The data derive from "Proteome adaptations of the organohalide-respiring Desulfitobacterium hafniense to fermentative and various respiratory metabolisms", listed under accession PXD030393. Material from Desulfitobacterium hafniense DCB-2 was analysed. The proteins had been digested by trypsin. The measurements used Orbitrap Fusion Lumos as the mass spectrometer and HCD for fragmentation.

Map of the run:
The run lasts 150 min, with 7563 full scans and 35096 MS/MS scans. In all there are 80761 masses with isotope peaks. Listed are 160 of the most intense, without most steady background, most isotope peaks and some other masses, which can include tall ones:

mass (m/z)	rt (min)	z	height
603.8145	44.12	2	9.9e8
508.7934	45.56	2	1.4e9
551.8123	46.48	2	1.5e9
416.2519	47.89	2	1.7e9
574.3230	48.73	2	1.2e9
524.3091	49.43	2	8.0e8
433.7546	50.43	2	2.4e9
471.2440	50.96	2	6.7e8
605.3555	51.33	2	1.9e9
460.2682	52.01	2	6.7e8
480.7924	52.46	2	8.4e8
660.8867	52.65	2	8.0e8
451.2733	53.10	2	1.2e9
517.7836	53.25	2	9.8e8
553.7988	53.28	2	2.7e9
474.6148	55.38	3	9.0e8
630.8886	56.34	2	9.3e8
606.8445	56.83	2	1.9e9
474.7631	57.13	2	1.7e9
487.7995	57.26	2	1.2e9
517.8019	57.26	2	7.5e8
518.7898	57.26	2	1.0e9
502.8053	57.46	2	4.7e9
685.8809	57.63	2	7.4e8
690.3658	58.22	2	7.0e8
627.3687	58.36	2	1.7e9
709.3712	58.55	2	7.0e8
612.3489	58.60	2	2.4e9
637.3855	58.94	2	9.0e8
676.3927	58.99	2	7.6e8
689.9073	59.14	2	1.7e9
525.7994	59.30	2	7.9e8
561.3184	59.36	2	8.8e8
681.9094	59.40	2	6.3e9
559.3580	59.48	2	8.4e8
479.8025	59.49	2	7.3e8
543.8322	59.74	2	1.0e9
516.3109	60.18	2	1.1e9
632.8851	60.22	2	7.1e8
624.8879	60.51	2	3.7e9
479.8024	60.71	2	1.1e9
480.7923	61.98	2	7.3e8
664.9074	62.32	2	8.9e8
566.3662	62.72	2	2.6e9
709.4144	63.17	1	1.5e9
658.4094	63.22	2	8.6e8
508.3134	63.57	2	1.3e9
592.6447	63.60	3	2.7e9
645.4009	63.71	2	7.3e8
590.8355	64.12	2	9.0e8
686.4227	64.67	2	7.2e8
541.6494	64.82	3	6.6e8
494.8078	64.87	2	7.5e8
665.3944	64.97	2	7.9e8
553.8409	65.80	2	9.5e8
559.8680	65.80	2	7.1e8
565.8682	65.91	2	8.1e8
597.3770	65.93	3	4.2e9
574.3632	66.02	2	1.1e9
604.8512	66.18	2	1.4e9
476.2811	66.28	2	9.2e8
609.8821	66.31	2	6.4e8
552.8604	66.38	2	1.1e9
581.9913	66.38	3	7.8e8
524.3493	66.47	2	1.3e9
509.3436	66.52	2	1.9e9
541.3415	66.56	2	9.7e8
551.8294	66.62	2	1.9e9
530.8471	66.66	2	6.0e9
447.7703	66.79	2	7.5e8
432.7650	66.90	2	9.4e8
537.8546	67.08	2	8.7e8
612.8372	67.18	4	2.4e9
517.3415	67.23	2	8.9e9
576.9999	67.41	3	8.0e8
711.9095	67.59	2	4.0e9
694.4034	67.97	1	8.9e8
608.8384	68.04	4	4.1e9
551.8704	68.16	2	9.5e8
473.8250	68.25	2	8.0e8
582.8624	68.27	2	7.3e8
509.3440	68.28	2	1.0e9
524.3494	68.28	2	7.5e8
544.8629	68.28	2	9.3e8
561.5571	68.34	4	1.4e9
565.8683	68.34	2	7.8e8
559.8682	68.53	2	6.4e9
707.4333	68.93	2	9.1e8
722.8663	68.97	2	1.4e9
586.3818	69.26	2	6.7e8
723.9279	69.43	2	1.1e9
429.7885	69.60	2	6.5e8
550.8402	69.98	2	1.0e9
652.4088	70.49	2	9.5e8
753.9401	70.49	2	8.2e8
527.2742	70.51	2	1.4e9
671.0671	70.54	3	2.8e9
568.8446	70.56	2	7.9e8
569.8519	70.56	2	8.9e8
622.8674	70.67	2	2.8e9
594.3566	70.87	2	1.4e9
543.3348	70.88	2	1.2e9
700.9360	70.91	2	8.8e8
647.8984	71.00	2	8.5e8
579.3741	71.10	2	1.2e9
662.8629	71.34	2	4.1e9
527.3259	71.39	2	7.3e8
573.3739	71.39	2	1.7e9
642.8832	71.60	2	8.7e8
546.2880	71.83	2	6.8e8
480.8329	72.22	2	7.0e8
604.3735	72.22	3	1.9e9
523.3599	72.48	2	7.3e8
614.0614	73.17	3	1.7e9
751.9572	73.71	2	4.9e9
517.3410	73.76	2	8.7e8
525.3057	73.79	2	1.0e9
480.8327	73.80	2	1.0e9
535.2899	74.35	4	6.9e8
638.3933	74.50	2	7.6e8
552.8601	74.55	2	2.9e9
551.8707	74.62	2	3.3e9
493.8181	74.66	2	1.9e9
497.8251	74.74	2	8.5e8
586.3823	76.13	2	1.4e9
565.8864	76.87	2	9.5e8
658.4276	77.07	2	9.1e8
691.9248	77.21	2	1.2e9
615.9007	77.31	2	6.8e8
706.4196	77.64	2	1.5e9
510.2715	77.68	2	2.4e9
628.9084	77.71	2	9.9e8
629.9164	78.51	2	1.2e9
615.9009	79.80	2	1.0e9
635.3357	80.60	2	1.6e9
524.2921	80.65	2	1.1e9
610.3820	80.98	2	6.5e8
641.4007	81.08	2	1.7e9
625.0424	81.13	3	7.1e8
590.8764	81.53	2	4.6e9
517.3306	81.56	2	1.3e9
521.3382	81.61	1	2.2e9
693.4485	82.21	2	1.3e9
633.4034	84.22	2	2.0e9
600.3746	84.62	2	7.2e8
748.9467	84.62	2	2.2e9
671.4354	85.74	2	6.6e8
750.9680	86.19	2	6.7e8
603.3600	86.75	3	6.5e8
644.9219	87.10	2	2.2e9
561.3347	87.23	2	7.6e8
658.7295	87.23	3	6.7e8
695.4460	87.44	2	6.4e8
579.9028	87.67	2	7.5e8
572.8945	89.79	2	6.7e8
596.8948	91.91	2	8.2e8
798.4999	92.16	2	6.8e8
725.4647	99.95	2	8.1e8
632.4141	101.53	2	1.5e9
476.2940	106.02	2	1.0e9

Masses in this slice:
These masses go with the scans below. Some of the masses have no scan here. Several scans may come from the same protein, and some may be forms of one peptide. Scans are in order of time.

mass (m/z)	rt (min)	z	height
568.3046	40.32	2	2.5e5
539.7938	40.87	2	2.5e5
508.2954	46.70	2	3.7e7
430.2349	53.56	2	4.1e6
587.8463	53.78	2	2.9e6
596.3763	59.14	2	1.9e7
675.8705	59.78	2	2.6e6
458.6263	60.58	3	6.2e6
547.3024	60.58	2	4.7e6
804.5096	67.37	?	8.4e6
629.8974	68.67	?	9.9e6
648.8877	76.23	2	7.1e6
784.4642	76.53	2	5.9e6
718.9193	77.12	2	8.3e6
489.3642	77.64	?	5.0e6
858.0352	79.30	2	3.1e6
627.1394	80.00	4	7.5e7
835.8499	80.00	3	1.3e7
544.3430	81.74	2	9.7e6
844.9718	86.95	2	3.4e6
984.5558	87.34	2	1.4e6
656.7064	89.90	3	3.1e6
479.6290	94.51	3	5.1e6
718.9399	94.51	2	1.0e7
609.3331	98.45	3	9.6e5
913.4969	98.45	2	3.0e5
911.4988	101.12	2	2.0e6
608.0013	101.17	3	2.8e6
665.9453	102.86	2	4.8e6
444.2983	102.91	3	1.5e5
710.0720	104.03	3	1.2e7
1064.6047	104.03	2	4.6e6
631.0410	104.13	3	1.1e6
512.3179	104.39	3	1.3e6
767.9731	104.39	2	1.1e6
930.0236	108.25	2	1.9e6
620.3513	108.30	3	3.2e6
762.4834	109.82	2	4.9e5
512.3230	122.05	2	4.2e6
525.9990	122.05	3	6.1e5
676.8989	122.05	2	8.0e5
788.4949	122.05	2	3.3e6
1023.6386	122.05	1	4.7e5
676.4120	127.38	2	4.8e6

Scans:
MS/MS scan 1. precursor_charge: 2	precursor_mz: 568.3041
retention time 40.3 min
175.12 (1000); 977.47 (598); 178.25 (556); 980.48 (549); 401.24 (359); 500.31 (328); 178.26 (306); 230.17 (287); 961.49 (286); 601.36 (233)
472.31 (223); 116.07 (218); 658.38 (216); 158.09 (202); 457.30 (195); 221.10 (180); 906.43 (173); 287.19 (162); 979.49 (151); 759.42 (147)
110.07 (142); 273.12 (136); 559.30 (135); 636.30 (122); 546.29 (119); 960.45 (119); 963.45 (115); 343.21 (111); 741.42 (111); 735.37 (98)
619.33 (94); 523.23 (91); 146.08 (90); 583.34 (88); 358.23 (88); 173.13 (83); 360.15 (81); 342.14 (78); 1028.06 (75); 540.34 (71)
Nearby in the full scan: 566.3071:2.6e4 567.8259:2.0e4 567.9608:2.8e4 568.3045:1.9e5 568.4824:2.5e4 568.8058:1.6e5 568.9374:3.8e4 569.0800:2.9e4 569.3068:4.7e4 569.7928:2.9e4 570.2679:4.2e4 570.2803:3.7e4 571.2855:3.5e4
Best candidate: (tmt)-GNVTGTSDR
ID confidence: very high
Competing matches: none found
Marked peaks:
158.09 y1-17
175.12 y1
230.17 cleaved tag
273.12 y2-17
287.19 b1
360.15 y3-17
401.24 b2
472.31 a3
500.31 b3
559.30 precursor-18^2
583.34 b4-18
601.36 b4
636.30 y6
658.38 b5
735.37 y7
741.42 b6-18
759.42 b6
961.49 b8

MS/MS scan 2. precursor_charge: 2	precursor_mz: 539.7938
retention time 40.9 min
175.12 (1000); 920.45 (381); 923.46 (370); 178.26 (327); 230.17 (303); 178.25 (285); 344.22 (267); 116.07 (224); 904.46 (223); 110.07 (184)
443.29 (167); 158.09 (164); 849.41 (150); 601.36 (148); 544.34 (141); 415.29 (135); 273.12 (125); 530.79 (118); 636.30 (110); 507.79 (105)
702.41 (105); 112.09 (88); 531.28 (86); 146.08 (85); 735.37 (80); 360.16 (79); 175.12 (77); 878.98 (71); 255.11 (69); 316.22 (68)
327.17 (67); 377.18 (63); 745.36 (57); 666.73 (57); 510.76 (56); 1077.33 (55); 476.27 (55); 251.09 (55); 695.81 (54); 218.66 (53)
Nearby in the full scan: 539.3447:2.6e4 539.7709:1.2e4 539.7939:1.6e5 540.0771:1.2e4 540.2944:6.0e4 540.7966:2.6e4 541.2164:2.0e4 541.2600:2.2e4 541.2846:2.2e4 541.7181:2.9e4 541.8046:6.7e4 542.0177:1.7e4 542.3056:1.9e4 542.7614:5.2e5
Compared with scan 1, the neutral mass is about 57.02 Da lighter. Recurring here: scan 1's y1, y6 and y7. Shifted by that mass: that scan's b2 to 344.22 (b1 here), b3 to 443.29 (b2 here), b4 to 544.34 (b3 here), b5 to 601.36 (b4 here), b6 to 702.41 (b5 here).
Best candidate: (tmt)-NVTGTSDR
ID confidence: very high
Competing matches: none found
Marked peaks:
112.09 Imm-R-17
158.09 y1-17
175.12 y1
230.17 cleaved tag
273.12 y2-17
316.22 a1
344.22 b1
360.16 y3-17
377.18 y3
415.29 a2
443.29 b2
530.79 precursor-18^2
531.28 precursor-17^2
544.34 b3
601.36 b4
636.30 y6
702.41 b5
735.37 y7
904.46 b7

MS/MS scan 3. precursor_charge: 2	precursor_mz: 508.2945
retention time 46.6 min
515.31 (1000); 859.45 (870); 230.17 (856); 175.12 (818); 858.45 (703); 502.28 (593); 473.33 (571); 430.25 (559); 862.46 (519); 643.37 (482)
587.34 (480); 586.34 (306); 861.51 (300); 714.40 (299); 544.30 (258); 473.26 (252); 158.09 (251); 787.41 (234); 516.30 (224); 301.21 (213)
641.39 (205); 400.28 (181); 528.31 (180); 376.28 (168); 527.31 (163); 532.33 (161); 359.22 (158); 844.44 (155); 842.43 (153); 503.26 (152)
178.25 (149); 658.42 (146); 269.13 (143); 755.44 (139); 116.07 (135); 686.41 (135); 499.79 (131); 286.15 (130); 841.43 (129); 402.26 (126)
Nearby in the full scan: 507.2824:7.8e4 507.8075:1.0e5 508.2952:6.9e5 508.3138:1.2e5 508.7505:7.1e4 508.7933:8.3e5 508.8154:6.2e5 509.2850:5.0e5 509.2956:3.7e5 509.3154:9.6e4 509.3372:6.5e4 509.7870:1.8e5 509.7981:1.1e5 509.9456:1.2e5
Best candidate: (tmt)-AEPINSR
ID confidence: high
Competing matches: none found
Marked peaks:
158.09 y1-17
175.12 y1
230.17 cleaved tag
301.21 b1
402.26 a2
430.25 b2
527.31 b3
586.34 y5

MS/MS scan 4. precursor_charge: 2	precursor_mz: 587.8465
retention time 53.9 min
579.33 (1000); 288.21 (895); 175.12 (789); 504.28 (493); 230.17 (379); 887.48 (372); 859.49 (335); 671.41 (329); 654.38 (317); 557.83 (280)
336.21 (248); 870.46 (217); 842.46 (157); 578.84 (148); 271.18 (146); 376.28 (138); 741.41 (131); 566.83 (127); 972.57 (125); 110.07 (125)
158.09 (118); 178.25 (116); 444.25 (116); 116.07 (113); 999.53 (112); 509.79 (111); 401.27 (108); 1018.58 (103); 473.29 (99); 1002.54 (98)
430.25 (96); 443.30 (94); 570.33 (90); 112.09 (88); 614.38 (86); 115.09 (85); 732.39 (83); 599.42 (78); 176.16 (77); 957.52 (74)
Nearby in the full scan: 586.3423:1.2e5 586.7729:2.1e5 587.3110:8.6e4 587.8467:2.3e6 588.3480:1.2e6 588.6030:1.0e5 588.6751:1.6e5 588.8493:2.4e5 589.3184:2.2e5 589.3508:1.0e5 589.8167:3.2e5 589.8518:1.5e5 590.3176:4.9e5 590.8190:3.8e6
Best candidate: (tmt)-GRLDSELR
ID confidence: very high
Competing matches: none found
Marked peaks:
112.09 Imm-R-17
158.09 y1-17
175.12 y1
230.17 cleaved tag
271.18 y2-17
288.21 y2
336.21 b4^2
443.30 b2
444.25 b6^2
504.28 y4
578.84 precursor-18^2
579.33 precursor-17^2
654.38 b4-17
671.41 b4
732.39 y6
741.41 b5-17
859.49 a6
870.46 b6-17
887.48 b6

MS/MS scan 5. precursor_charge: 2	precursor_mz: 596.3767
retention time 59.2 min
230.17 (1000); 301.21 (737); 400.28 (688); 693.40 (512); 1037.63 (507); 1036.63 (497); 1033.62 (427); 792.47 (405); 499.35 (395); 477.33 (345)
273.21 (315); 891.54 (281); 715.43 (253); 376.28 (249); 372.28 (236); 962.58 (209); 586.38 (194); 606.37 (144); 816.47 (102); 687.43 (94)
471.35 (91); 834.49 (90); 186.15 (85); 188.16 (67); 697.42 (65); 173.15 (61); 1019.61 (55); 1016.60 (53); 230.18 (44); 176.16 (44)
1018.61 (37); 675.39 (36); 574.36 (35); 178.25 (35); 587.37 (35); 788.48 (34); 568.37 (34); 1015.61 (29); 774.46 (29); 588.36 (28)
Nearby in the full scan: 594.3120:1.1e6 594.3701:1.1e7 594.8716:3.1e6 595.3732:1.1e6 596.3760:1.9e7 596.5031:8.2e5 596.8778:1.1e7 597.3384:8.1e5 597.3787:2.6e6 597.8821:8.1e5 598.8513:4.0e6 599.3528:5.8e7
Best candidate: (tmt)-AVVSETK(tmt)
ID confidence: very high
Competing matches: none found
Marked peaks:
230.17 cleaved tag
273.21 a1
301.21 b1
372.28 a2
376.28 y1
400.28 b2
471.35 a3
477.33 y2
499.35 b3
568.37 b4-18
586.38 b4
587.37 precursor-18^2
588.36 y3-18
606.37 y3
675.39 y4-18
687.43 a5
693.40 y4
697.42 b5-18
715.43 b5
774.46 y5-18
788.48 a6
792.47 y5
816.47 b6
891.54 y6

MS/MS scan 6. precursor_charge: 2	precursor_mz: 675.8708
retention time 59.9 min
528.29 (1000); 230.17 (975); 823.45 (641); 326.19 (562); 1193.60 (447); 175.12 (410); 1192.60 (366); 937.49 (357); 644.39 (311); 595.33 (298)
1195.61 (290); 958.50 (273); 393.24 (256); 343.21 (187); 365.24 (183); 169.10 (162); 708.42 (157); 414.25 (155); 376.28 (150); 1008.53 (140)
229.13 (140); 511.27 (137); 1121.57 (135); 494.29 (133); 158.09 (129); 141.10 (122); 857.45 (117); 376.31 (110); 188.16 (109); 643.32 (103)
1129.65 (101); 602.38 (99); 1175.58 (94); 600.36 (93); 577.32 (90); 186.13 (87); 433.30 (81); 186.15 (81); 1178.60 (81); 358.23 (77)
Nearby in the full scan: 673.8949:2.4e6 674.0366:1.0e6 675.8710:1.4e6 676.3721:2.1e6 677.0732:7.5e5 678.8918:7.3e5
Best candidate: (tmt)-YTTIDNAPAR
ID confidence: very high
Competing matches: none found
Marked peaks:
141.10 internal AP-28
158.09 y1-17
169.10 internal AP
175.12 y1
229.13 y2-17
230.17 cleaved tag
326.19 y3-17
343.21 y3
365.24 a1
393.24 b1
414.25 y4
494.29 b2
511.27 y5-17
528.29 y5
577.32 b3-18
595.33 b3
643.32 y6
708.42 b4
823.45 b5
857.45 y8
937.49 b6
958.50 y9
1008.53 b7

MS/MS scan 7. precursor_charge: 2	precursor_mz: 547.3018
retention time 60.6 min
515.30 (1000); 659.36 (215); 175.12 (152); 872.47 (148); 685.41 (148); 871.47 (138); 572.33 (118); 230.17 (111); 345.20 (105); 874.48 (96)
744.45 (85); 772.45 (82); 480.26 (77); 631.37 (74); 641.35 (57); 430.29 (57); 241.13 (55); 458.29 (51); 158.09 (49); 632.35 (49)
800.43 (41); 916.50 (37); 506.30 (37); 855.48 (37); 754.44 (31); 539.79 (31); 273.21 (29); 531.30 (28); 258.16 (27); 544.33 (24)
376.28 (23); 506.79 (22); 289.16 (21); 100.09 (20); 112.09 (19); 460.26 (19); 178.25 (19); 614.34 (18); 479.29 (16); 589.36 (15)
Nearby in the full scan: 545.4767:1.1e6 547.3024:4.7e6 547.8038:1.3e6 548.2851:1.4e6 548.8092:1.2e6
Best candidate: (tmt)-DINSLM(ox)R
ID confidence: high
Competing matches: none found
Marked peaks:
112.09 Imm-R-17
158.09 y1-17
175.12 y1
230.17 cleaved tag
258.16 y2-64
345.20 b1
430.29 a2
458.29 b2
515.30 precursor-64^2
544.33 a3
572.33 b3
631.37 a4
641.35 b4-18
659.36 b4
685.41 y6-64
744.45 a5
754.44 b5-18
772.45 b5
855.48 b6-64

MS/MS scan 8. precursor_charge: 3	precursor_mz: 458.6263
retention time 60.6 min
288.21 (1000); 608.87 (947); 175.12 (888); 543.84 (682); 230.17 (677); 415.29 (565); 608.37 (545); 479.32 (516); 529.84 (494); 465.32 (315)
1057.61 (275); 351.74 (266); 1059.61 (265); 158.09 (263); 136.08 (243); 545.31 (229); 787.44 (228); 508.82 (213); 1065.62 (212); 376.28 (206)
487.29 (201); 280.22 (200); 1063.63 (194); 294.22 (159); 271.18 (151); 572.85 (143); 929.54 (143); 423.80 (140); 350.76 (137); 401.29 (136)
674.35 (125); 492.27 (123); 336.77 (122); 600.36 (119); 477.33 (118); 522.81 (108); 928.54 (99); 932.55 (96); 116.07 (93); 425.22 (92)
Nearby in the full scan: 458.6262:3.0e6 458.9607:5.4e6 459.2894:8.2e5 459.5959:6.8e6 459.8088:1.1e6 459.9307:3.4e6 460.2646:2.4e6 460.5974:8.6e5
Best candidate: (tmt)-K(tmt)LEQELR
ID confidence: very high
Competing matches: none found
Marked peaks:
158.09 y1-17
175.12 y1
230.17 cleaved tag
271.18 y2-17
288.21 y2
294.22 b1^2
350.76 b2^2
415.29 b3^2
479.32 b4^2
543.84 b5^2
545.31 y4
674.35 y5
787.44 y6

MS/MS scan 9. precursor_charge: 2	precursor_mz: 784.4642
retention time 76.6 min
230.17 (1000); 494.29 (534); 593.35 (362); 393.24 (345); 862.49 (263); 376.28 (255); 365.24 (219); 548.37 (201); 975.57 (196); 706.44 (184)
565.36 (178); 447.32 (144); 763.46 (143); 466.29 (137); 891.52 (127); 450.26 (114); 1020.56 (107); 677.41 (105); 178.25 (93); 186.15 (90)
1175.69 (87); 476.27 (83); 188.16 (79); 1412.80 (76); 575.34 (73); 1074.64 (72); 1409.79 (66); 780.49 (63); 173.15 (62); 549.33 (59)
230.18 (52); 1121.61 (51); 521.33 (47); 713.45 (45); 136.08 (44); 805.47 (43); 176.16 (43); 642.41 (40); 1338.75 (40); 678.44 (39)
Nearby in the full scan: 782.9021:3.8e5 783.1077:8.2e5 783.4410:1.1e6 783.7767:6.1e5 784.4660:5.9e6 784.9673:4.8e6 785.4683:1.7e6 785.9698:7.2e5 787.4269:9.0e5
Best candidate: (tmt)-YTVLGQETAK(tmt)
ID confidence: very high
Competing matches: none found
Marked peaks:
136.08 Imm-Y
230.17 cleaved tag
365.24 a1
376.28 y1
393.24 b1
447.32 y2
466.29 a2
476.27 b2-18
494.29 b2
548.37 y3
565.36 a3
575.34 b3-18
593.35 b3
677.41 y4
678.44 a4
706.44 b4
763.46 b5
805.47 y5
862.49 y6
891.52 b6
975.57 y7
1020.56 b7
1074.64 y8
1121.61 b8
1175.69 y9

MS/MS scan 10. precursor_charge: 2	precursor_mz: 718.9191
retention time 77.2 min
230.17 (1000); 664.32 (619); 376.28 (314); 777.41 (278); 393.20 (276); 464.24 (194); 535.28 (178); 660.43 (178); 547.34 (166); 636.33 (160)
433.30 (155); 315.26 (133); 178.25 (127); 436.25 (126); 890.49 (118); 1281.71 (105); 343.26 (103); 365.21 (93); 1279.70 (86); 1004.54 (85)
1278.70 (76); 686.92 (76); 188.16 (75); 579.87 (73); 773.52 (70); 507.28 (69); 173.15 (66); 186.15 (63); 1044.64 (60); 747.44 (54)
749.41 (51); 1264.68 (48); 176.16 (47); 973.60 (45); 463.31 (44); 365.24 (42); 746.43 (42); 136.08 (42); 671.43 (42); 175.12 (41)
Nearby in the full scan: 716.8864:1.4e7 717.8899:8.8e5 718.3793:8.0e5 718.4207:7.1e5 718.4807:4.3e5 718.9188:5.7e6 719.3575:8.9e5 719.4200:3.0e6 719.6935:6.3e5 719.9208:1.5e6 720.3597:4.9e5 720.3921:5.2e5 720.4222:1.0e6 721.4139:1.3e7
Best candidate: (tmt)-M(diox)AAEILNGK(tmt)
ID confidence: high
Competing matches: none found
Marked peaks:
230.17 cleaved tag
365.21 a1
376.28 y1
393.20 b1
433.30 y2
436.25 a2
464.24 b2
507.28 a3
535.28 b3
547.34 y3
636.33 a4
660.43 y4
664.32 b4
749.41 a5
773.52 y5
777.41 b5
890.49 b6
973.60 y7
1004.54 b7
1044.64 y8

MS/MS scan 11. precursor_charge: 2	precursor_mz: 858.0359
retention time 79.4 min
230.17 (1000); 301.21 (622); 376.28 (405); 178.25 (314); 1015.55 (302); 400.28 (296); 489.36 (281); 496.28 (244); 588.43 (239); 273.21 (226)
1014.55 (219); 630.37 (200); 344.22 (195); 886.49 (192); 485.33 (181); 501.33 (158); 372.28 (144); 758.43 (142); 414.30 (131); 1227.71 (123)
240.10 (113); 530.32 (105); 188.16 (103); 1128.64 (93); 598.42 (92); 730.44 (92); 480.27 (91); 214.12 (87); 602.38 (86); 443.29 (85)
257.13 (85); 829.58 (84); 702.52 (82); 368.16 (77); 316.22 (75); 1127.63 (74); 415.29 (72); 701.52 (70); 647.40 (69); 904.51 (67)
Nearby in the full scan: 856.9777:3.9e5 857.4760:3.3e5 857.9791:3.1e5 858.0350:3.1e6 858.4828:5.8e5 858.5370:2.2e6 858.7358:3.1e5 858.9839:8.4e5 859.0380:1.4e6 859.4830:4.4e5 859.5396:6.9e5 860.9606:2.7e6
Best candidate: (tmt)-AVTEQQQIVLK(tmt)
ID confidence: very high
Competing matches: none found
Marked peaks:
230.17 cleaved tag
257.13 internal QQ
273.21 a1
301.21 b1
372.28 a2
376.28 y1
400.28 b2
415.29 y5^2
489.36 y2
501.33 b3
588.43 y3
602.38 a4
630.37 b4
701.52 y4
730.44 a5
758.43 b5
829.58 y5
886.49 b6
1014.55 b7
1127.63 b8
1128.64 b8 iso1

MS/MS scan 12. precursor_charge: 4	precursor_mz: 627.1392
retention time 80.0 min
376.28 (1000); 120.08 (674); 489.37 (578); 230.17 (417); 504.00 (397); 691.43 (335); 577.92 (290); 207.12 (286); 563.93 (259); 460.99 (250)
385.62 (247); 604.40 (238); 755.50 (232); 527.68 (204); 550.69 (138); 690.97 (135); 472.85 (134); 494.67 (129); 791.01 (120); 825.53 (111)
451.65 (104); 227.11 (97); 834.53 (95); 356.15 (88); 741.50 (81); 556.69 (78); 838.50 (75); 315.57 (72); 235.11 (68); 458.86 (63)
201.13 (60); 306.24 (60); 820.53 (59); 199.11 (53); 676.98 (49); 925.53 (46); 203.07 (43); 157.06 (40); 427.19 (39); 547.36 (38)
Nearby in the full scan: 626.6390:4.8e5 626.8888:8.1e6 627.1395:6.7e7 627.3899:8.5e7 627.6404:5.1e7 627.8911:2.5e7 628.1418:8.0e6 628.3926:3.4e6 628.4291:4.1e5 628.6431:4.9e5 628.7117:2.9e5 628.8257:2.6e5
Best candidate: (tmt)-K(tmt)K(tmt)PIPEEASFSDLK(tmt)
ID confidence: very high
Competing matches: none found
Marked peaks:
120.08 Imm-F
199.11 internal PE-28
203.07 internal SD
207.12 internal SF-28
227.11 internal PE
230.17 cleaved tag
235.11 internal SF
315.57 b2^3
356.15 internal PEE
376.28 y1
385.62 b4^3
427.19 internal PEEA
460.99 b6^3
472.85 b2^2
489.37 y2
504.00 b7^3
527.68 b8^3
556.69 b9^3
577.92 b4^2
604.40 y3
690.97 b6^2
691.43 y4
755.50 b7^2
791.01 b8^2
825.53 b9-18^2
834.53 b9^2
838.50 y5
925.53 y6

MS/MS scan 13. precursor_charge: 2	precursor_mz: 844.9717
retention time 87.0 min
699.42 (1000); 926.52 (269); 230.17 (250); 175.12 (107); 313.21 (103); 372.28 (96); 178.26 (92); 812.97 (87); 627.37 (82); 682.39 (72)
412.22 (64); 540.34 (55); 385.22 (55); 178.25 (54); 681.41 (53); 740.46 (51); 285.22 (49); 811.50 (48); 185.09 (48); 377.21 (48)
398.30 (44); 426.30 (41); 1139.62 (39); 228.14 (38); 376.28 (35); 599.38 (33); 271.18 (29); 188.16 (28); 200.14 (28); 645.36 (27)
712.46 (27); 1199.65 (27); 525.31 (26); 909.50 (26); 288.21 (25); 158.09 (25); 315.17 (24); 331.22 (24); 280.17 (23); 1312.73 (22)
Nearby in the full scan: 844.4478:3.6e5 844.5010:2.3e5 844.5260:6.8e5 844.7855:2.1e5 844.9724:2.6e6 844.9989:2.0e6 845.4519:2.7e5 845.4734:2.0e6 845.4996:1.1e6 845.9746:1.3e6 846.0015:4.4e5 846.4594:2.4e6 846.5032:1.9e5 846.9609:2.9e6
Best candidate: (tmt)-M(ox)INSLADPSINLR
ID confidence: high
Competing matches: none found
Marked peaks:
158.09 y1-17
175.12 y1
185.09 internal PS
200.14 internal IN-28
228.14 internal IN
230.17 cleaved tag
271.18 y2-17
288.21 y2
315.17 internal INS
377.21 b1
385.22 y3-17
412.22 internal PSIN
426.30 b2-64
525.31 internal PSINL
540.34 b3-64
627.37 b4-64
681.41 y6-18
682.39 y6-17
699.42 y6
740.46 b5-64
811.50 b6-64
812.97 precursor-64^2
926.52 b7-64
1199.65 y11
1312.73 y12

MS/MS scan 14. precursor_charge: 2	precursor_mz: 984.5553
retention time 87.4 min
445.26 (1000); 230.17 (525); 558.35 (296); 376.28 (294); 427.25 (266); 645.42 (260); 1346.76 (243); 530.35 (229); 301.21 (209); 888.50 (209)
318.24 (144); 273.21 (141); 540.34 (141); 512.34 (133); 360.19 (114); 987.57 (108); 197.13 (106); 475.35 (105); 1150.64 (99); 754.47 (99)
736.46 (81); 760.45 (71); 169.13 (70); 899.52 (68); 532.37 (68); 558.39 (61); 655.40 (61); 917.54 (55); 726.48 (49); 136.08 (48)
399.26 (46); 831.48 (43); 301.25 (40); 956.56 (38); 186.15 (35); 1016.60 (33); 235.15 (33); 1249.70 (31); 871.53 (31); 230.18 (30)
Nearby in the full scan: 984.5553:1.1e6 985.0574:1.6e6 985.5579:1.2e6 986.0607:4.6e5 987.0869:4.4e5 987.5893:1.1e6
Best candidate: not identified

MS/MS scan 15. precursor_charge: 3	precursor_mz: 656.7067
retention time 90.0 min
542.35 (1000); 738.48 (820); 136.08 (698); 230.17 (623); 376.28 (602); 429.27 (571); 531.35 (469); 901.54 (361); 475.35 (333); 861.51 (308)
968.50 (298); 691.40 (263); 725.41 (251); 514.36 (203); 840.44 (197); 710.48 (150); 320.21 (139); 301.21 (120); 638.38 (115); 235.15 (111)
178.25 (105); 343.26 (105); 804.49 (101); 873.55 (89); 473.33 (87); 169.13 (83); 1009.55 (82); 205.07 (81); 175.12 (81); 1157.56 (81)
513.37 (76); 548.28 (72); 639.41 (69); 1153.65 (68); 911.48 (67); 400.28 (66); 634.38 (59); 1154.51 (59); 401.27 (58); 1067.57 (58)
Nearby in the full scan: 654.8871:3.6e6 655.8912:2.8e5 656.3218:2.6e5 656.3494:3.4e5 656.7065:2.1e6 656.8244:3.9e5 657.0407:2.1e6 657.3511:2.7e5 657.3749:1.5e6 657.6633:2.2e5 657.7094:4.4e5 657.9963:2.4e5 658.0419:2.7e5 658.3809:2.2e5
Best candidate: (tmt)-AQIPVYVGADSM(diox)VK(tmt)
ID confidence: high
Competing matches: none found
Marked peaks:
136.08 Imm-Y
230.17 cleaved tag
301.21 b1
376.28 y1
401.27 a2
429.27 b2
475.35 y2
514.36 a3
542.35 b3
638.38 y3
639.41 b4
710.48 a5
725.41 y4
738.48 b5
840.44 y5
873.55 a6
901.54 b6
911.48 y6
968.50 y7
1067.57 y8

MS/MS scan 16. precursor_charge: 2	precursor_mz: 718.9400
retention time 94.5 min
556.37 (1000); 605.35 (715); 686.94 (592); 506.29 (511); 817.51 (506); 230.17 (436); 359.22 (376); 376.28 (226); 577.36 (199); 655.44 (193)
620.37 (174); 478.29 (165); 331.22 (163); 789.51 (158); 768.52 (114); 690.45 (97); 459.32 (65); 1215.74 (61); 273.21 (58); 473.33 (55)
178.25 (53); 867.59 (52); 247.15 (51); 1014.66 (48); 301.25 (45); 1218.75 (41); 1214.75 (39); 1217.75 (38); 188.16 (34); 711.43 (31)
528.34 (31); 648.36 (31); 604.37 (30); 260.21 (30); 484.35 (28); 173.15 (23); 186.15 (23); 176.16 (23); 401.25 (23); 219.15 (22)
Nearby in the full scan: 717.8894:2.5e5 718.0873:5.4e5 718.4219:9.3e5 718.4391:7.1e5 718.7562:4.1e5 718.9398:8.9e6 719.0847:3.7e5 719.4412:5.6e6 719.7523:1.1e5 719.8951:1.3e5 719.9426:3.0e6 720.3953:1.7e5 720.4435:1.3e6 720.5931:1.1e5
Best candidate: (tmt)-EFVLVPM(ox)K(tmt)
ID confidence: very high
Competing matches: none found
Marked peaks:
219.15 internal FV-28
230.17 cleaved tag
247.15 internal FV
331.22 a1
359.22 b1
376.28 y1
459.32 y2-64
478.29 a2
506.29 b2
556.37 y3-64
577.36 a3
605.35 b3
620.37 y3
655.44 y4-64
686.94 precursor-64^2
768.52 y5-64
789.51 a5
817.51 b5
867.59 y6-64
1014.66 y7-64

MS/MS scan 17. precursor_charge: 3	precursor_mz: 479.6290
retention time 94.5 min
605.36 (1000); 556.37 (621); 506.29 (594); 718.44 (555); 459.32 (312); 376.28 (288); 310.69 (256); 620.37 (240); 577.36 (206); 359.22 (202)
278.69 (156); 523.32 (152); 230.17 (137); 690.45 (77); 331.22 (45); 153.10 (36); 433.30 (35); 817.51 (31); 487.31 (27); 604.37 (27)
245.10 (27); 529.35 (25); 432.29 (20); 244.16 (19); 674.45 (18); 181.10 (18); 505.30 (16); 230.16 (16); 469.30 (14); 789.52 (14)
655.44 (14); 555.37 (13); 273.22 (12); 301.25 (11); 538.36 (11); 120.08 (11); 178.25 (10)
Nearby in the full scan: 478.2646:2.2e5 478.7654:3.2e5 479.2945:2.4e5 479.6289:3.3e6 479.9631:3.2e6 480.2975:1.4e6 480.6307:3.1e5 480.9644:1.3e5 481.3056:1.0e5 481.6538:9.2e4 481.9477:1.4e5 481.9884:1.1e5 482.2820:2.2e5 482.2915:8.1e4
Same neutral mass as scan 16, in a different charge state and at about the same time. Shared peaks include that scan's b1, b2, b3, b5, y1 and y3.
Best candidate: (tmt)-EFVLVPM(ox)K(tmt)
ID confidence: very high
Competing matches: none found
Marked peaks:
120.08 Imm-F
230.17 cleaved tag
245.10 internal PM(ox)
278.69 y3-64^2
310.69 y3^2
331.22 a1
359.22 b1
376.28 y1
459.32 y2-64
505.30 y2-18
506.29 b2
523.32 y2
556.37 y3-64
577.36 a3
605.36 b3
620.37 y3
655.44 y4-64
690.45 a4
718.44 b4
789.52 a5
817.51 b5

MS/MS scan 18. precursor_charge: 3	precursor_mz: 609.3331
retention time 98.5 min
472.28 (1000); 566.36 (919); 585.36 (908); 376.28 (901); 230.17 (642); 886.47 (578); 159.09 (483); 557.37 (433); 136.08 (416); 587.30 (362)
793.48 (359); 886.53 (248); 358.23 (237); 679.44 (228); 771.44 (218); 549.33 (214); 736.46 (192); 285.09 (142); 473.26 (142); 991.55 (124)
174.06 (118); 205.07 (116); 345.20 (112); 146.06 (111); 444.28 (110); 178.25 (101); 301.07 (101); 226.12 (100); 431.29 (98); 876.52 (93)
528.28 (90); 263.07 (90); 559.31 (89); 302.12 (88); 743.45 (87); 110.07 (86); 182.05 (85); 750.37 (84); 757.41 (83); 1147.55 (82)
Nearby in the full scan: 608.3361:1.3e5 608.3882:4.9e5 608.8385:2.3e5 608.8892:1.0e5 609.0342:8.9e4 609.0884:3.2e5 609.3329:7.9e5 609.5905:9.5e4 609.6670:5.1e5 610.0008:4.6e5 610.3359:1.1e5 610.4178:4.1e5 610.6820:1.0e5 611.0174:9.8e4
Best candidate: (tmt)-QNIWDM(ox)GGLW(kyn)K(tmt)
ID confidence: high
Competing matches: none found
Marked peaks:
159.09 Imm-W
205.07 internal M(ox)G
230.17 cleaved tag
263.07 internal DM(ox)
302.12 internal WD
358.23 b1
376.28 y1
444.28 a2
472.28 b2
528.28 y7^2
549.33 y2-17
557.37 a3
566.36 y2
585.36 b3
679.44 y3
736.46 y4
743.45 a4
771.44 b4
793.48 y5
876.52 y6-64
886.47 b5
991.55 y7-64
1147.55 b8

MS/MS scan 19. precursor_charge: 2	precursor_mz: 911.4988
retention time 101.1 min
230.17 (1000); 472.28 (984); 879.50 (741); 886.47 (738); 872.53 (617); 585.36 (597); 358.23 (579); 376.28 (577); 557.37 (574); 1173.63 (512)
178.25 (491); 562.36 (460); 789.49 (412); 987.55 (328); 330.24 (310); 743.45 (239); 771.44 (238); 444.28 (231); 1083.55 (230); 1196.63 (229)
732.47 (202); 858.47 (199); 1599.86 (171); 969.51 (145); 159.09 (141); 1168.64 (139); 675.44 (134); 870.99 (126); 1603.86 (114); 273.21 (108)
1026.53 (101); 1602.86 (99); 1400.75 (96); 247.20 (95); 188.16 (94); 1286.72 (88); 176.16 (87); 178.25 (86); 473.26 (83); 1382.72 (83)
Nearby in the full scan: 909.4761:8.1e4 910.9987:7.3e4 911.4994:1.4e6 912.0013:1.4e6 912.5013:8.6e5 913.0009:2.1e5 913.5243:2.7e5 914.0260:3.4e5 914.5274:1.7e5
Relative to scan 18, the neutral mass is about 3.99 Da lighter. The peaks in common include scan 18's b1, b2, b3, b4, b5 and y1. Moved by the same mass: scan 18's y2 to 562.36, y3 to 675.44, y4 to 732.47, y5 to 789.49.
Best candidate: (tmt)-QNIWDM(ox)GGLWK(tmt)
ID confidence: very high
Competing matches: none found
Marked peaks:
159.09 Imm-W
230.17 cleaved tag
330.24 a1
358.23 b1
376.28 y1
444.28 a2
472.28 b2
557.37 a3
562.36 y2
585.36 b3
675.44 y3
732.47 y4
743.45 a4
771.44 b4
789.49 y5
858.47 a5
872.53 y6-64
879.50 precursor-64^2
886.47 b5
969.51 b6-64
987.55 y7-64
1026.53 b7-64
1083.55 b8-64
1173.63 y8-64
1196.63 b9-64
1286.72 y9-64
1382.72 b10-64

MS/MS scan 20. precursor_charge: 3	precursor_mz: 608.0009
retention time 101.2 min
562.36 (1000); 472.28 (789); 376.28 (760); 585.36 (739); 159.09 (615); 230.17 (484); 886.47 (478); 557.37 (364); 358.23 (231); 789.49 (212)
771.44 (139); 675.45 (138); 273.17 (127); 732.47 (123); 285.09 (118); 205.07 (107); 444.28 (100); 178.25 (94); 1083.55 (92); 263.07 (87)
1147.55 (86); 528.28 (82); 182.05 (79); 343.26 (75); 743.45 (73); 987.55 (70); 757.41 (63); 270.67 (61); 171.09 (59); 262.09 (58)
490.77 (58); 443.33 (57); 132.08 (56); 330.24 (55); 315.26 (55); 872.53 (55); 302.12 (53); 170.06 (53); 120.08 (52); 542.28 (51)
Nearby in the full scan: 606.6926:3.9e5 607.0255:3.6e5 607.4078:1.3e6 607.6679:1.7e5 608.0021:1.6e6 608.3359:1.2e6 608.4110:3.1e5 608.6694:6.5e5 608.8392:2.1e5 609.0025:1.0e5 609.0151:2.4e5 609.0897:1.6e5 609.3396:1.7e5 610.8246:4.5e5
Same neutral mass as scan 19, at another charge and at about the same time. Recurring here: scan 19's b3, b4, b5, y1, y2, y3, y4 and y5.
Best candidate: (tmt)-QNIWDM(ox)GGLWK(tmt)
ID confidence: very high
Competing matches: none found
Marked peaks:
159.09 Imm-W
205.07 internal M(ox)G
230.17 cleaved tag
262.09 internal M(ox)GG
263.07 internal DM(ox)
273.17 y2-17^2
302.12 internal WD
330.24 a1
358.23 b1
376.28 y1
444.28 a2
472.28 b2
557.37 a3
562.36 y2
585.36 b3
675.45 y3
732.47 y4
743.45 a4
771.44 b4
789.49 y5
872.53 y6-64
886.47 b5
987.55 y7-64
1083.55 b8-64
1147.55 b8

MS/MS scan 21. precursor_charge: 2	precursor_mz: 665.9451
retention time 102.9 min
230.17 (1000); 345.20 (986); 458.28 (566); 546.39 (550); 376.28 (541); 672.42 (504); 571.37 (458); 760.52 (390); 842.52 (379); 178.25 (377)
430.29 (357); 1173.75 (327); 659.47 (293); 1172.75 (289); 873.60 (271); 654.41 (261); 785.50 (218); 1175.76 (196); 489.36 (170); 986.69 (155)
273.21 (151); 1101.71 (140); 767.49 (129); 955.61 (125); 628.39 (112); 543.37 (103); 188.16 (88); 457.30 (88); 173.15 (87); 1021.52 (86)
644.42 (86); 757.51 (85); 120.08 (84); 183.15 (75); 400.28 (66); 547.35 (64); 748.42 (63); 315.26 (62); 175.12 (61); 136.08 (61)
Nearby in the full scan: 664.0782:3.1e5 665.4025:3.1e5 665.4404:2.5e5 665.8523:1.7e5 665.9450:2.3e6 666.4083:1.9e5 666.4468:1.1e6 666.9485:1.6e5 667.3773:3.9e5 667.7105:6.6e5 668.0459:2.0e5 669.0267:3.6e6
Best candidate: (tmt)-DILTLGIK(tmt)
ID confidence: very high
Competing matches: none found
Marked peaks:
230.17 cleaved tag
345.20 b1
376.28 y1
430.29 a2
458.28 b2
489.36 y2
543.37 a3
546.39 y3
571.37 b3
644.42 a4
654.41 b4-18
659.47 y4
672.42 b4
757.51 a5
760.52 y5
767.49 b5-18
785.50 b5
842.52 b6
873.60 y6
955.61 b7
986.69 y7

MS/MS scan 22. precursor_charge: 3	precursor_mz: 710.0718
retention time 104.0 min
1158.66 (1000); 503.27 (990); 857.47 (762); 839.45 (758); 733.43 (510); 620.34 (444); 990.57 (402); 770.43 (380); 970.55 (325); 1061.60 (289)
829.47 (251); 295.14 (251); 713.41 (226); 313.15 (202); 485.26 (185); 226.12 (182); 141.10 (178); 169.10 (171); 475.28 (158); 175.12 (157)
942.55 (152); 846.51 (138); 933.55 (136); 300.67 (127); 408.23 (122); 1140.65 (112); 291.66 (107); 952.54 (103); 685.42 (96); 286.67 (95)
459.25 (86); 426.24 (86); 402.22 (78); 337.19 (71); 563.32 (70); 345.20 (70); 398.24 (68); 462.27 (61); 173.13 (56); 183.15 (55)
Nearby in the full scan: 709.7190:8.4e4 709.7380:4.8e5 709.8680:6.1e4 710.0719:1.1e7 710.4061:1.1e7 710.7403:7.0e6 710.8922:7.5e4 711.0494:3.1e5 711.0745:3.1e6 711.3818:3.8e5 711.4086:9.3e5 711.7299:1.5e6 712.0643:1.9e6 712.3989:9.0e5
Best candidate: (tmt)-DGTPLGSLPAGSIIGTSSLR
ID confidence: very high
Competing matches: none found
Marked peaks:
141.10 internal PA-28
169.10 internal PA
175.12 y1
226.12 internal PAG
313.15 internal PAGS
345.20 b1
402.22 b2
426.24 internal PAGSI
462.27 y4
475.28 a3
485.26 b3-18
503.27 b3
563.32 y5
620.34 y6
685.42 a5
713.41 b5
733.43 y7
770.43 b6
829.47 a7
839.45 b7-18
846.51 y8
857.47 b7
933.55 y9
942.55 a8
952.54 b8-18
970.55 b8
990.57 y10
1061.60 y11
1140.65 y12-18
1158.66 y12

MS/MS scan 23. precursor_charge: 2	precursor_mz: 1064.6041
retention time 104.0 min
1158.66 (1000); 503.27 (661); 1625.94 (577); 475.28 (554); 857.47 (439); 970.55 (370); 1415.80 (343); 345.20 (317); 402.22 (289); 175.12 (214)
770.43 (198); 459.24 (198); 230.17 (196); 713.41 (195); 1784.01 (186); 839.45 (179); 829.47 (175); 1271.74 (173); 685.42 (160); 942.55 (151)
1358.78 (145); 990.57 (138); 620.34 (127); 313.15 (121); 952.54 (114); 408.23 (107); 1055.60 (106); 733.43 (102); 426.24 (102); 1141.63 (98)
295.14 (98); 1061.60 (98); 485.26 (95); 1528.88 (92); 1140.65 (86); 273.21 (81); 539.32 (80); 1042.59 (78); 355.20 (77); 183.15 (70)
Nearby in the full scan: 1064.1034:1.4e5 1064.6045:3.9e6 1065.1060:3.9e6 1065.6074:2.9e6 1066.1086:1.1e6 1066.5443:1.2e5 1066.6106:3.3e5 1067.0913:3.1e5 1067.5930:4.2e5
Same neutral mass as scan 22, in a different charge state and at about the same time. The peaks in common include that scan's b7, b8, y1, y6, y7, y10, y11 and y12.
Best candidate: (tmt)-DGTPLGSLPAGSIIGTSSLR
ID confidence: very high
Competing matches: none found
Marked peaks:
175.12 y1
230.17 cleaved tag
313.15 internal PAGS
345.20 b1
355.20 internal PLGS
402.22 b2
426.24 internal PAGSI
475.28 a3
485.26 b3-18
503.27 b3
539.32 internal PAGSII
620.34 y6
685.42 a5
713.41 b5
733.43 y7
770.43 b6
829.47 a7
839.45 b7-18
857.47 b7
942.55 a8
952.54 b8-18
970.55 b8
990.57 y10
1055.60 precursor-18^2
1061.60 y11
1140.65 y12-18
1141.63 y12-17
1158.66 y12
1271.74 y13
1358.78 y14
1415.80 y15
1528.88 y16
1625.94 y17
1784.01 y19

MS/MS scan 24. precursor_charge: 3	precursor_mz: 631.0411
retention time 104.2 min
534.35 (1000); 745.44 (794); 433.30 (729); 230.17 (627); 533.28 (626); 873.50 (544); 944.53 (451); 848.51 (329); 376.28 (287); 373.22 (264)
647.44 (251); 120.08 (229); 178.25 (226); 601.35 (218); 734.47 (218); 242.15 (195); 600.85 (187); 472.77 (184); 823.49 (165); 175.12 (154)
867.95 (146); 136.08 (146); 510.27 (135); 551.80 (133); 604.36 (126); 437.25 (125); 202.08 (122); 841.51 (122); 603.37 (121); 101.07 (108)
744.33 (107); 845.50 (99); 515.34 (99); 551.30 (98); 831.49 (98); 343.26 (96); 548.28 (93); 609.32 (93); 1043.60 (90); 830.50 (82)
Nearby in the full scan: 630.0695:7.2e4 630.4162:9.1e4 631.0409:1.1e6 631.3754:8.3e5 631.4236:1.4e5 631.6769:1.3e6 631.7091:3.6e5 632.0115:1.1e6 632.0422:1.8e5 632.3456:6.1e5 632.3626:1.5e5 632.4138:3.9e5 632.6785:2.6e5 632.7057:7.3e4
Best candidate: (tmt)-SSEVLQAVNSLTGK(tmt)
ID confidence: very high
Competing matches: none found
Marked peaks:
101.07 Imm-Q
202.08 internal NS
230.17 cleaved tag
242.15 internal LQ
376.28 y1
433.30 y2
533.28 b3
534.35 y3
647.44 y4
734.47 y5
745.44 b5
830.50 y6-18
831.49 y6-17
845.50 a6
848.51 y6
873.50 b6
944.53 b7
1043.60 b8

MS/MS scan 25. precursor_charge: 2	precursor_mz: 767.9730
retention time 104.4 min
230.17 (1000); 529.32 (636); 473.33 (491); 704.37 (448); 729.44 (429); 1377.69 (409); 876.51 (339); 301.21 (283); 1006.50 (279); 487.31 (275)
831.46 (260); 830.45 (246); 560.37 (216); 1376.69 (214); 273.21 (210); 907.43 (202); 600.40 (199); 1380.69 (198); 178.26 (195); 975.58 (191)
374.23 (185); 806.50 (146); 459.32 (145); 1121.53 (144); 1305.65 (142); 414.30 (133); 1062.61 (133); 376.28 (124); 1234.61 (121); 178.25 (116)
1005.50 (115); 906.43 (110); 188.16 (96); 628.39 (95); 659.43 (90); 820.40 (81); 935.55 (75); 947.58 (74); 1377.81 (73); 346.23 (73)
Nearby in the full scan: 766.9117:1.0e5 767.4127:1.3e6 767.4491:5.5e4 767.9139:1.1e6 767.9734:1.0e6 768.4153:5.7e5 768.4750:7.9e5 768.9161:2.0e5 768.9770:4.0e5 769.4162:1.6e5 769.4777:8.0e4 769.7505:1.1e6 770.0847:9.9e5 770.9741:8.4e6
Best candidate: (tmt)-GSILEFVSPK(tmt)
ID confidence: very high
Competing matches: none found
Marked peaks:
230.17 cleaved tag
346.23 a2
374.23 b2
376.28 y1
459.32 a3
473.33 y2
487.31 b3
560.37 y3
600.40 b4
659.43 y4
729.44 b5
806.50 y5
876.51 b6
935.55 y6
947.58 a7
975.58 b7
1062.61 b8

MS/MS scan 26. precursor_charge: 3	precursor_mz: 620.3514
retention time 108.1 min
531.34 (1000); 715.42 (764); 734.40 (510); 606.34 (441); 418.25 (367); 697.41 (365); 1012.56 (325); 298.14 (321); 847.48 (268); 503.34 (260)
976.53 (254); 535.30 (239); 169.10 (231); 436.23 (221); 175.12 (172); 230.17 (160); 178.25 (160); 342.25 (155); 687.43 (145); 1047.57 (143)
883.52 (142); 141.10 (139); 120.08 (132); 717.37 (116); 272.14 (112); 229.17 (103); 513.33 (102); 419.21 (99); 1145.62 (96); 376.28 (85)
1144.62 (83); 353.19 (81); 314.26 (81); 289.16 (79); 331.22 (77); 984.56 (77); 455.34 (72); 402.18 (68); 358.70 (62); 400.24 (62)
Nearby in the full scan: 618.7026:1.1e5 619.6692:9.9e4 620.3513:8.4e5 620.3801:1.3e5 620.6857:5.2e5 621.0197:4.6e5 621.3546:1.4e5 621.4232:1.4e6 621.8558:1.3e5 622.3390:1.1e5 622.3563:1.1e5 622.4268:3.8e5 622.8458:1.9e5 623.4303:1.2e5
Best candidate: (tmt)-TSLPSPAEIQAVFNR
ID confidence: very high
Competing matches: none found
Marked peaks:
120.08 Imm-F
141.10 internal PA-28
169.10 internal PA
175.12 y1
230.17 cleaved tag
272.14 y2-17
289.16 y2
298.14 internal PAE
331.22 b1
353.19 internal PSPA
400.24 b2-18
418.25 b2
419.21 y3-17
436.23 y3
503.34 a3
513.33 b3-18
531.34 b3
535.30 y4
606.34 y5
687.43 a5
697.41 b5-18
715.42 b5
717.37 y6-17
734.40 y6
847.48 y7
883.52 b7
976.53 y8
984.56 a8
1012.56 b8
1047.57 y9
1144.62 y10
1145.62 y10 iso1

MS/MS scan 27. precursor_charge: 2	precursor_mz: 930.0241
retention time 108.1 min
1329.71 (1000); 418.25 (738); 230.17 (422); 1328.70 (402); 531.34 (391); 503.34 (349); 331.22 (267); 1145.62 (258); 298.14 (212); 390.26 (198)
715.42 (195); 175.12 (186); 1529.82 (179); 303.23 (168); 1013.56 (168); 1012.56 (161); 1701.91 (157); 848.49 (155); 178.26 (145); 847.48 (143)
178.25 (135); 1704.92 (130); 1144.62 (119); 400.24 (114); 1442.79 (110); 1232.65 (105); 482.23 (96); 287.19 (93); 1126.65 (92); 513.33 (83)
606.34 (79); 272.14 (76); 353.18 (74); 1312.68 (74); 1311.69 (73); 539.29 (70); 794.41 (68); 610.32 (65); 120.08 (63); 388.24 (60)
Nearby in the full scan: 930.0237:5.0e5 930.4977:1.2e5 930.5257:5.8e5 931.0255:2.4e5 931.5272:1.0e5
Same neutral mass as scan 26, at another charge and at about the same time. Recurring here: scan 26's b2, b3, b5, b8, y1, y5, y7 and y10.
Best candidate: (tmt)-TSLPSPAEIQAVFNR
ID confidence: very high
Competing matches: none found
Marked peaks:
120.08 Imm-F
175.12 y1
230.17 cleaved tag
272.14 y2-17
298.14 internal PAE
303.23 a1
331.22 b1
353.18 internal PSPA
390.26 a2
400.24 b2-18
418.25 b2
482.23 internal PSPAE
503.34 a3
513.33 b3-18
531.34 b3
539.29 internal PAEIQ
606.34 y5
610.32 internal PAEIQA
715.42 b5
847.48 y7
848.49 y7 iso1
1012.56 b8
1013.56 b8 iso1
1144.62 y10
1311.69 y12-17
1312.68 y12-17 iso1
1328.70 y12

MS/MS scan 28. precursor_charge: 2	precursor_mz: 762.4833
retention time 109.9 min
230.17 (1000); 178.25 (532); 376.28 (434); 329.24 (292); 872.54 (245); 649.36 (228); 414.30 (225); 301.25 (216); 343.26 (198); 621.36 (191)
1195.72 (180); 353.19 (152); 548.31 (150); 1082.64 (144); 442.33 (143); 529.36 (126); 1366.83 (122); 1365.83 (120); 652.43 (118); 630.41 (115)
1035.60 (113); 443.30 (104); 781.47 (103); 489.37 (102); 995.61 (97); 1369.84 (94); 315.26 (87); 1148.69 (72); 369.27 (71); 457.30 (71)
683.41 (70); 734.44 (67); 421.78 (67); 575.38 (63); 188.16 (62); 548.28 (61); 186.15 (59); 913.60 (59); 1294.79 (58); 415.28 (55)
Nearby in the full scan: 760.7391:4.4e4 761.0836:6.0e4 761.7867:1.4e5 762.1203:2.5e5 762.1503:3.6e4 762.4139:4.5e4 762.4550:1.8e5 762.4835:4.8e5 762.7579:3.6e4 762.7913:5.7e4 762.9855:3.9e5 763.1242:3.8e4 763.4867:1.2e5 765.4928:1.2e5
Best candidate: (tmt)-VLSTLEYLK(tmt)
ID confidence: very high
Competing matches: none found
Marked peaks:
230.17 cleaved tag
301.25 a1
329.24 b1
376.28 y1
442.33 b2
489.37 y2
529.36 b3
630.41 b4
652.43 y3
781.47 y4
872.54 b6
995.61 y6
1035.60 b7
1082.64 y7
1148.69 b8
1195.72 y8

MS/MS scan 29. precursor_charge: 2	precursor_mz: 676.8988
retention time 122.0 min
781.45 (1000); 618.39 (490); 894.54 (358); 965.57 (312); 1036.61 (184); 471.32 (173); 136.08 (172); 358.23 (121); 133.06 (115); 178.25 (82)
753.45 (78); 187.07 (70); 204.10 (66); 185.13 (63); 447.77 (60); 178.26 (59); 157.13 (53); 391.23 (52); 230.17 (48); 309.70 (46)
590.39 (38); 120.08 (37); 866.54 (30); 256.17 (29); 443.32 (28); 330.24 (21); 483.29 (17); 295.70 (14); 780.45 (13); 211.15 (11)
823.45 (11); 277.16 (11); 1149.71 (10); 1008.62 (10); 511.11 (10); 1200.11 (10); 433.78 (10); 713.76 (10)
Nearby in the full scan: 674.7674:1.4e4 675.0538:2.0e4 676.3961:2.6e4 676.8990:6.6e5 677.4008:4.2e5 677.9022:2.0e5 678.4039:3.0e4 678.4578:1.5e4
Best candidate: (tmt)-QLFYIAALAN
ID confidence: very high
Competing matches: none found
Marked peaks:
120.08 Imm-F
133.06 y1
136.08 Imm-Y
157.13 internal IA-28
185.13 internal IA
187.07 y2-17
204.10 y2
230.17 cleaved tag
256.17 internal IAA
277.16 internal YI
330.24 a1
358.23 b1
443.32 a2
471.32 b2
590.39 a3
618.39 b3
753.45 a4
781.45 b4
866.54 a5
894.54 b5
965.57 b6
1008.62 a7
1036.61 b7
1149.71 b8

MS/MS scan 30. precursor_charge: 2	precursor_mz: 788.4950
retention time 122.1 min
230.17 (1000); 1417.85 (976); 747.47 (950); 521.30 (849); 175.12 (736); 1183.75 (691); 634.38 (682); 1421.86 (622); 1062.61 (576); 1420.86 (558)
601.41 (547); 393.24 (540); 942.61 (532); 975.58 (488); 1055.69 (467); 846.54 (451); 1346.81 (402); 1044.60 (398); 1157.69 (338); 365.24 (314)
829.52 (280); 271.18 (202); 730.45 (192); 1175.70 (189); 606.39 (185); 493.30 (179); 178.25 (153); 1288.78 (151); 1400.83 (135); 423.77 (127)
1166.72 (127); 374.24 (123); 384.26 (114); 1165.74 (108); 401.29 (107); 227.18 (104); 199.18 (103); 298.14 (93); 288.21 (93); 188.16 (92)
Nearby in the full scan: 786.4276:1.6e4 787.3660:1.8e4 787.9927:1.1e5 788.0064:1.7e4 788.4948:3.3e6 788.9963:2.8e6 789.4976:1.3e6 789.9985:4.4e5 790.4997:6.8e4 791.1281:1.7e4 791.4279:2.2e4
Best candidate: (tmt)-YQILVESLLIR
ID confidence: very high
Competing matches: none found
Marked peaks:
175.12 y1
199.18 internal IL-28
227.18 internal IL
230.17 cleaved tag
271.18 y2-17
288.21 y2
365.24 a1
384.26 y3-17
393.24 b1
401.29 y3
493.30 a2
521.30 b2
601.41 y5
606.39 a3
634.38 b3
730.45 y6
747.47 b4
829.52 y7
846.54 b5
942.61 y8
975.58 b6
1044.60 b7-18
1055.69 y9
1062.61 b7
1157.69 b8-18
1165.74 y10-18
1166.72 y10-17
1175.70 b8
1183.75 y10
1288.78 b9

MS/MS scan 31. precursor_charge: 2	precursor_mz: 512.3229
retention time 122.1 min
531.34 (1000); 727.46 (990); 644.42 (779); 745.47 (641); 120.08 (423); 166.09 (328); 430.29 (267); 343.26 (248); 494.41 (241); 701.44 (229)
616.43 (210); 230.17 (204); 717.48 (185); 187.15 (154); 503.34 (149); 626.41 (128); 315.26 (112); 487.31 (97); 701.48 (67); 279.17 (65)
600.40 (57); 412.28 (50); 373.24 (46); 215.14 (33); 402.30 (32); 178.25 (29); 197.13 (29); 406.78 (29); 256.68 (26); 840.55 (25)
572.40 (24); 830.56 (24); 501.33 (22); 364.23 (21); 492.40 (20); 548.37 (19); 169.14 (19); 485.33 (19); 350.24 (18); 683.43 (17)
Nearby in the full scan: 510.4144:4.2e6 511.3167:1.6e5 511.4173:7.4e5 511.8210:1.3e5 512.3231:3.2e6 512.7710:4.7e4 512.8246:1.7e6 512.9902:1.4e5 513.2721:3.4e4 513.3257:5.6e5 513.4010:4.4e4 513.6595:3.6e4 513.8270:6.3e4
Best candidate: (tmt)-LSTLTIF
ID confidence: very high
Competing matches: none found
Marked peaks:
120.08 Imm-F
166.09 y1
187.15 internal TL-28
197.13 internal TL-18
215.14 internal TL
230.17 cleaved tag
279.17 y2
315.26 a1
343.26 b1
402.30 a2
412.28 b2-18
430.29 b2
503.34 a3
531.34 b3
616.43 a4
626.41 b4-18
644.42 b4
717.48 a5
727.46 b5-18
745.47 b5
840.55 b6-18

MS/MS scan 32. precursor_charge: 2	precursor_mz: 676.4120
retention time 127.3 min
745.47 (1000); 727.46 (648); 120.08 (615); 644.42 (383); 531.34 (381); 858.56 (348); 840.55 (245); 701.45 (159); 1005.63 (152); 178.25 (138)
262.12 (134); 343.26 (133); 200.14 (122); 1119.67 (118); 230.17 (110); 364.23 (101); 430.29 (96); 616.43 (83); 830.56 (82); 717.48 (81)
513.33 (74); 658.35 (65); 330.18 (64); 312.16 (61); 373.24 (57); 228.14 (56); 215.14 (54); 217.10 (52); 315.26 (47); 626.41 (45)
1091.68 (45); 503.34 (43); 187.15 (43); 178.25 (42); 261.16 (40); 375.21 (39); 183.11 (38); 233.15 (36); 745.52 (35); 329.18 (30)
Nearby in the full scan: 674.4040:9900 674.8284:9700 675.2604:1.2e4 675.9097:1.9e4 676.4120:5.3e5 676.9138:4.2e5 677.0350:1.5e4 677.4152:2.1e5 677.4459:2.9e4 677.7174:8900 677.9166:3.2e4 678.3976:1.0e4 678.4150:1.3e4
Relative to scan 31, this peptide measures about 328.18 Da heavier. Shared peaks include scan 31's b1, b2, b3, b4 and b5.
Best candidate: (tmt)-LSTLTIFNLT
ID confidence: very high
Competing matches: none found
Marked peaks:
120.08 Imm-F
200.14 internal NL-28
215.14 y2-18
228.14 internal NL
230.17 cleaved tag
233.15 y2
261.16 internal IF
262.12 internal FN
315.26 a1
329.18 y3-18
343.26 b1
375.21 internal IFN
430.29 b2
503.34 a3
513.33 b3-18
531.34 b3
616.43 a4
626.41 b4-18
644.42 b4
717.48 a5
727.46 b5-18
745.47 b5
830.56 a6
840.55 b6-18
858.56 b6
1005.63 b7
1091.68 a8
1119.67 b8

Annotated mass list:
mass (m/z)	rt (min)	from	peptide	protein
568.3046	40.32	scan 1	(tmt)-GNVTGTSDR	ABC transporter substrate-binding protein (B8FWQ6)
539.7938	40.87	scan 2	(tmt)-NVTGTSDR	ABC transporter substrate-binding protein (B8FWQ6)
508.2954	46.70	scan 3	(tmt)-AEPINSR	DegV family protein (B8FXC1)
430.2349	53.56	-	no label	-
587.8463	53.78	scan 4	(tmt)-GRLDSELR	KRT6A of Homo sapiens (or a close relative), a contaminant
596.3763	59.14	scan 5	(tmt)-AVVSETK(tmt)	ABC transporter substrate-binding protein (B8FWQ6)
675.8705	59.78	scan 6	(tmt)-YTTIDNAPAR	Ferredoxin (B8G1A7)
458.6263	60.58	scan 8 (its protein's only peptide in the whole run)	(tmt)-K(tmt)LEQELR	Transposase IS3/IS911 family protein (B8FVQ4) (rests on one peptide)
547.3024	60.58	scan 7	(tmt)-DINSLM(ox)R	Ferredoxin (B8G1A7)
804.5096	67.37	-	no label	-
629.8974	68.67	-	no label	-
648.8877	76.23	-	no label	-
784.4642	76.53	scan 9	(tmt)-YTVLGQETAK(tmt)	ABC transporter substrate-binding protein (B8FWQ6)
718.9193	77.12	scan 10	(tmt)-M(diox)AAEILNGK(tmt)	ABC transporter substrate-binding protein (B8FWQ6)
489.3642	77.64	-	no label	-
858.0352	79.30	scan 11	(tmt)-AVTEQQQIVLK(tmt)	hemC
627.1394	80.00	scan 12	(tmt)-K(tmt)K(tmt)PIPEEASFSDLK(tmt)	DUF1573 domain-containing protein (B8G1T5)
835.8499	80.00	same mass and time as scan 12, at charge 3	(tmt)-K(tmt)K(tmt)PIPEEASFSDLK(tmt)	DUF1573 domain-containing protein (B8G1T5)
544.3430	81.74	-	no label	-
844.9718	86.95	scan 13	(tmt)-M(ox)INSLADPSINLR	GCN5-related N-acetyltransferase (B8G0N9)
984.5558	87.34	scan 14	no label	-
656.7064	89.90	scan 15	(tmt)-AQIPVYVGADSM(diox)VK(tmt)	ABC transporter substrate-binding protein (B8FWQ6)
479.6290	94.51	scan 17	(tmt)-EFVLVPM(ox)K(tmt)	hemC
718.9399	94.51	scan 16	(tmt)-EFVLVPM(ox)K(tmt)	hemC
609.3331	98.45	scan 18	(tmt)-QNIWDM(ox)GGLW(kyn)K(tmt)	Proton-translocating NADH-quinone oxidoreductase, chain L (B8FRJ9)
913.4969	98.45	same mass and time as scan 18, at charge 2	(tmt)-QNIWDM(ox)GGLW(kyn)K(tmt)	Proton-translocating NADH-quinone oxidoreductase, chain L (B8FRJ9)
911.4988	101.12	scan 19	(tmt)-QNIWDM(ox)GGLWK(tmt)	Proton-translocating NADH-quinone oxidoreductase, chain L (B8FRJ9)
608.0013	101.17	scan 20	(tmt)-QNIWDM(ox)GGLWK(tmt)	Proton-translocating NADH-quinone oxidoreductase, chain L (B8FRJ9)
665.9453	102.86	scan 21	(tmt)-DILTLGIK(tmt)	GCN5-related N-acetyltransferase (B8G0N9)
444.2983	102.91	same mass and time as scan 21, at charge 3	(tmt)-DILTLGIK(tmt)	GCN5-related N-acetyltransferase (B8G0N9)
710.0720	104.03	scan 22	(tmt)-DGTPLGSLPAGSIIGTSSLR	hemC
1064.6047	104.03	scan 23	(tmt)-DGTPLGSLPAGSIIGTSSLR	hemC
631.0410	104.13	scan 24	(tmt)-SSEVLQAVNSLTGK(tmt)	ABC transporter substrate-binding protein (B8FWQ6)
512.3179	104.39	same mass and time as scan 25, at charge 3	(tmt)-GSILEFVSPK(tmt)	DNA polymerase III subunit delta (B8FUQ1)
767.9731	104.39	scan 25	(tmt)-GSILEFVSPK(tmt)	DNA polymerase III subunit delta (B8FUQ1)
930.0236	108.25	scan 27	(tmt)-TSLPSPAEIQAVFNR	DegV family protein (B8FXC1)
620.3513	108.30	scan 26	(tmt)-TSLPSPAEIQAVFNR	DegV family protein (B8FXC1)
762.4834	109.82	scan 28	(tmt)-VLSTLEYLK(tmt)	DegV family protein (B8FXC1)
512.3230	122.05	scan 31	(tmt)-LSTLTIF	DUF1573 domain-containing protein (B8G1T5)
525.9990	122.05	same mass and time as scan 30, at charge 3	(tmt)-YQILVESLLIR	DUF1573 domain-containing protein (B8G1T5)
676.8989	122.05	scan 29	(tmt)-QLFYIAALAN	DUF1573 domain-containing protein (B8G1T5)
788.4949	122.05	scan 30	(tmt)-YQILVESLLIR	DUF1573 domain-containing protein (B8G1T5)
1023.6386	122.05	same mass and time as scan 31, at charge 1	(tmt)-LSTLTIF	DUF1573 domain-containing protein (B8G1T5)
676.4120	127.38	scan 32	(tmt)-LSTLTIFNLT	DUF1573 domain-containing protein (B8G1T5)

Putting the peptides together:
- Scans 1, 2, 5, 9, 10, 15 and 24: 7 peptides of ABC transporter substrate-binding protein (Dhaf_4553, B8FWQ6). These scans cover residues 108-114, 140-148, 205-218, 244-257 and 268-286 of its 329 residues.
- Scans 3, 26, 27 and 28: 3 peptides of DegV family protein (Dhaf_2816, B8FXC1). These scans cover residues 2-8, 68-82 and 167-175 of its 293 residues.
- Scans 6 and 7: 2 peptides of Ferredoxin (Dhaf_1265, B8G1A7). These scans cover residues 337-346 and 399-405 of its 535 residues.
- Scans 11, 16, 17, 22 and 23: 3 peptides of Porphobilinogen deaminase (hemC, B8G2M2). These scans cover residues 33-40, 110-129 and 248-258 of its 308 residues.
- Scans 12, 29, 30, 31 and 32: 5 peptides of DUF1573 domain-containing protein (Dhaf_0391, B8G1T5). These scans cover residues 8-18, 56-69, 95-104 and 121-130 of its 130 residues.
- Scans 13 and 21: 2 peptides of GCN5-related N-acetyltransferase (Dhaf_0240, B8G0N9). These scans cover residues 1-13 and 249-256 of its 299 residues.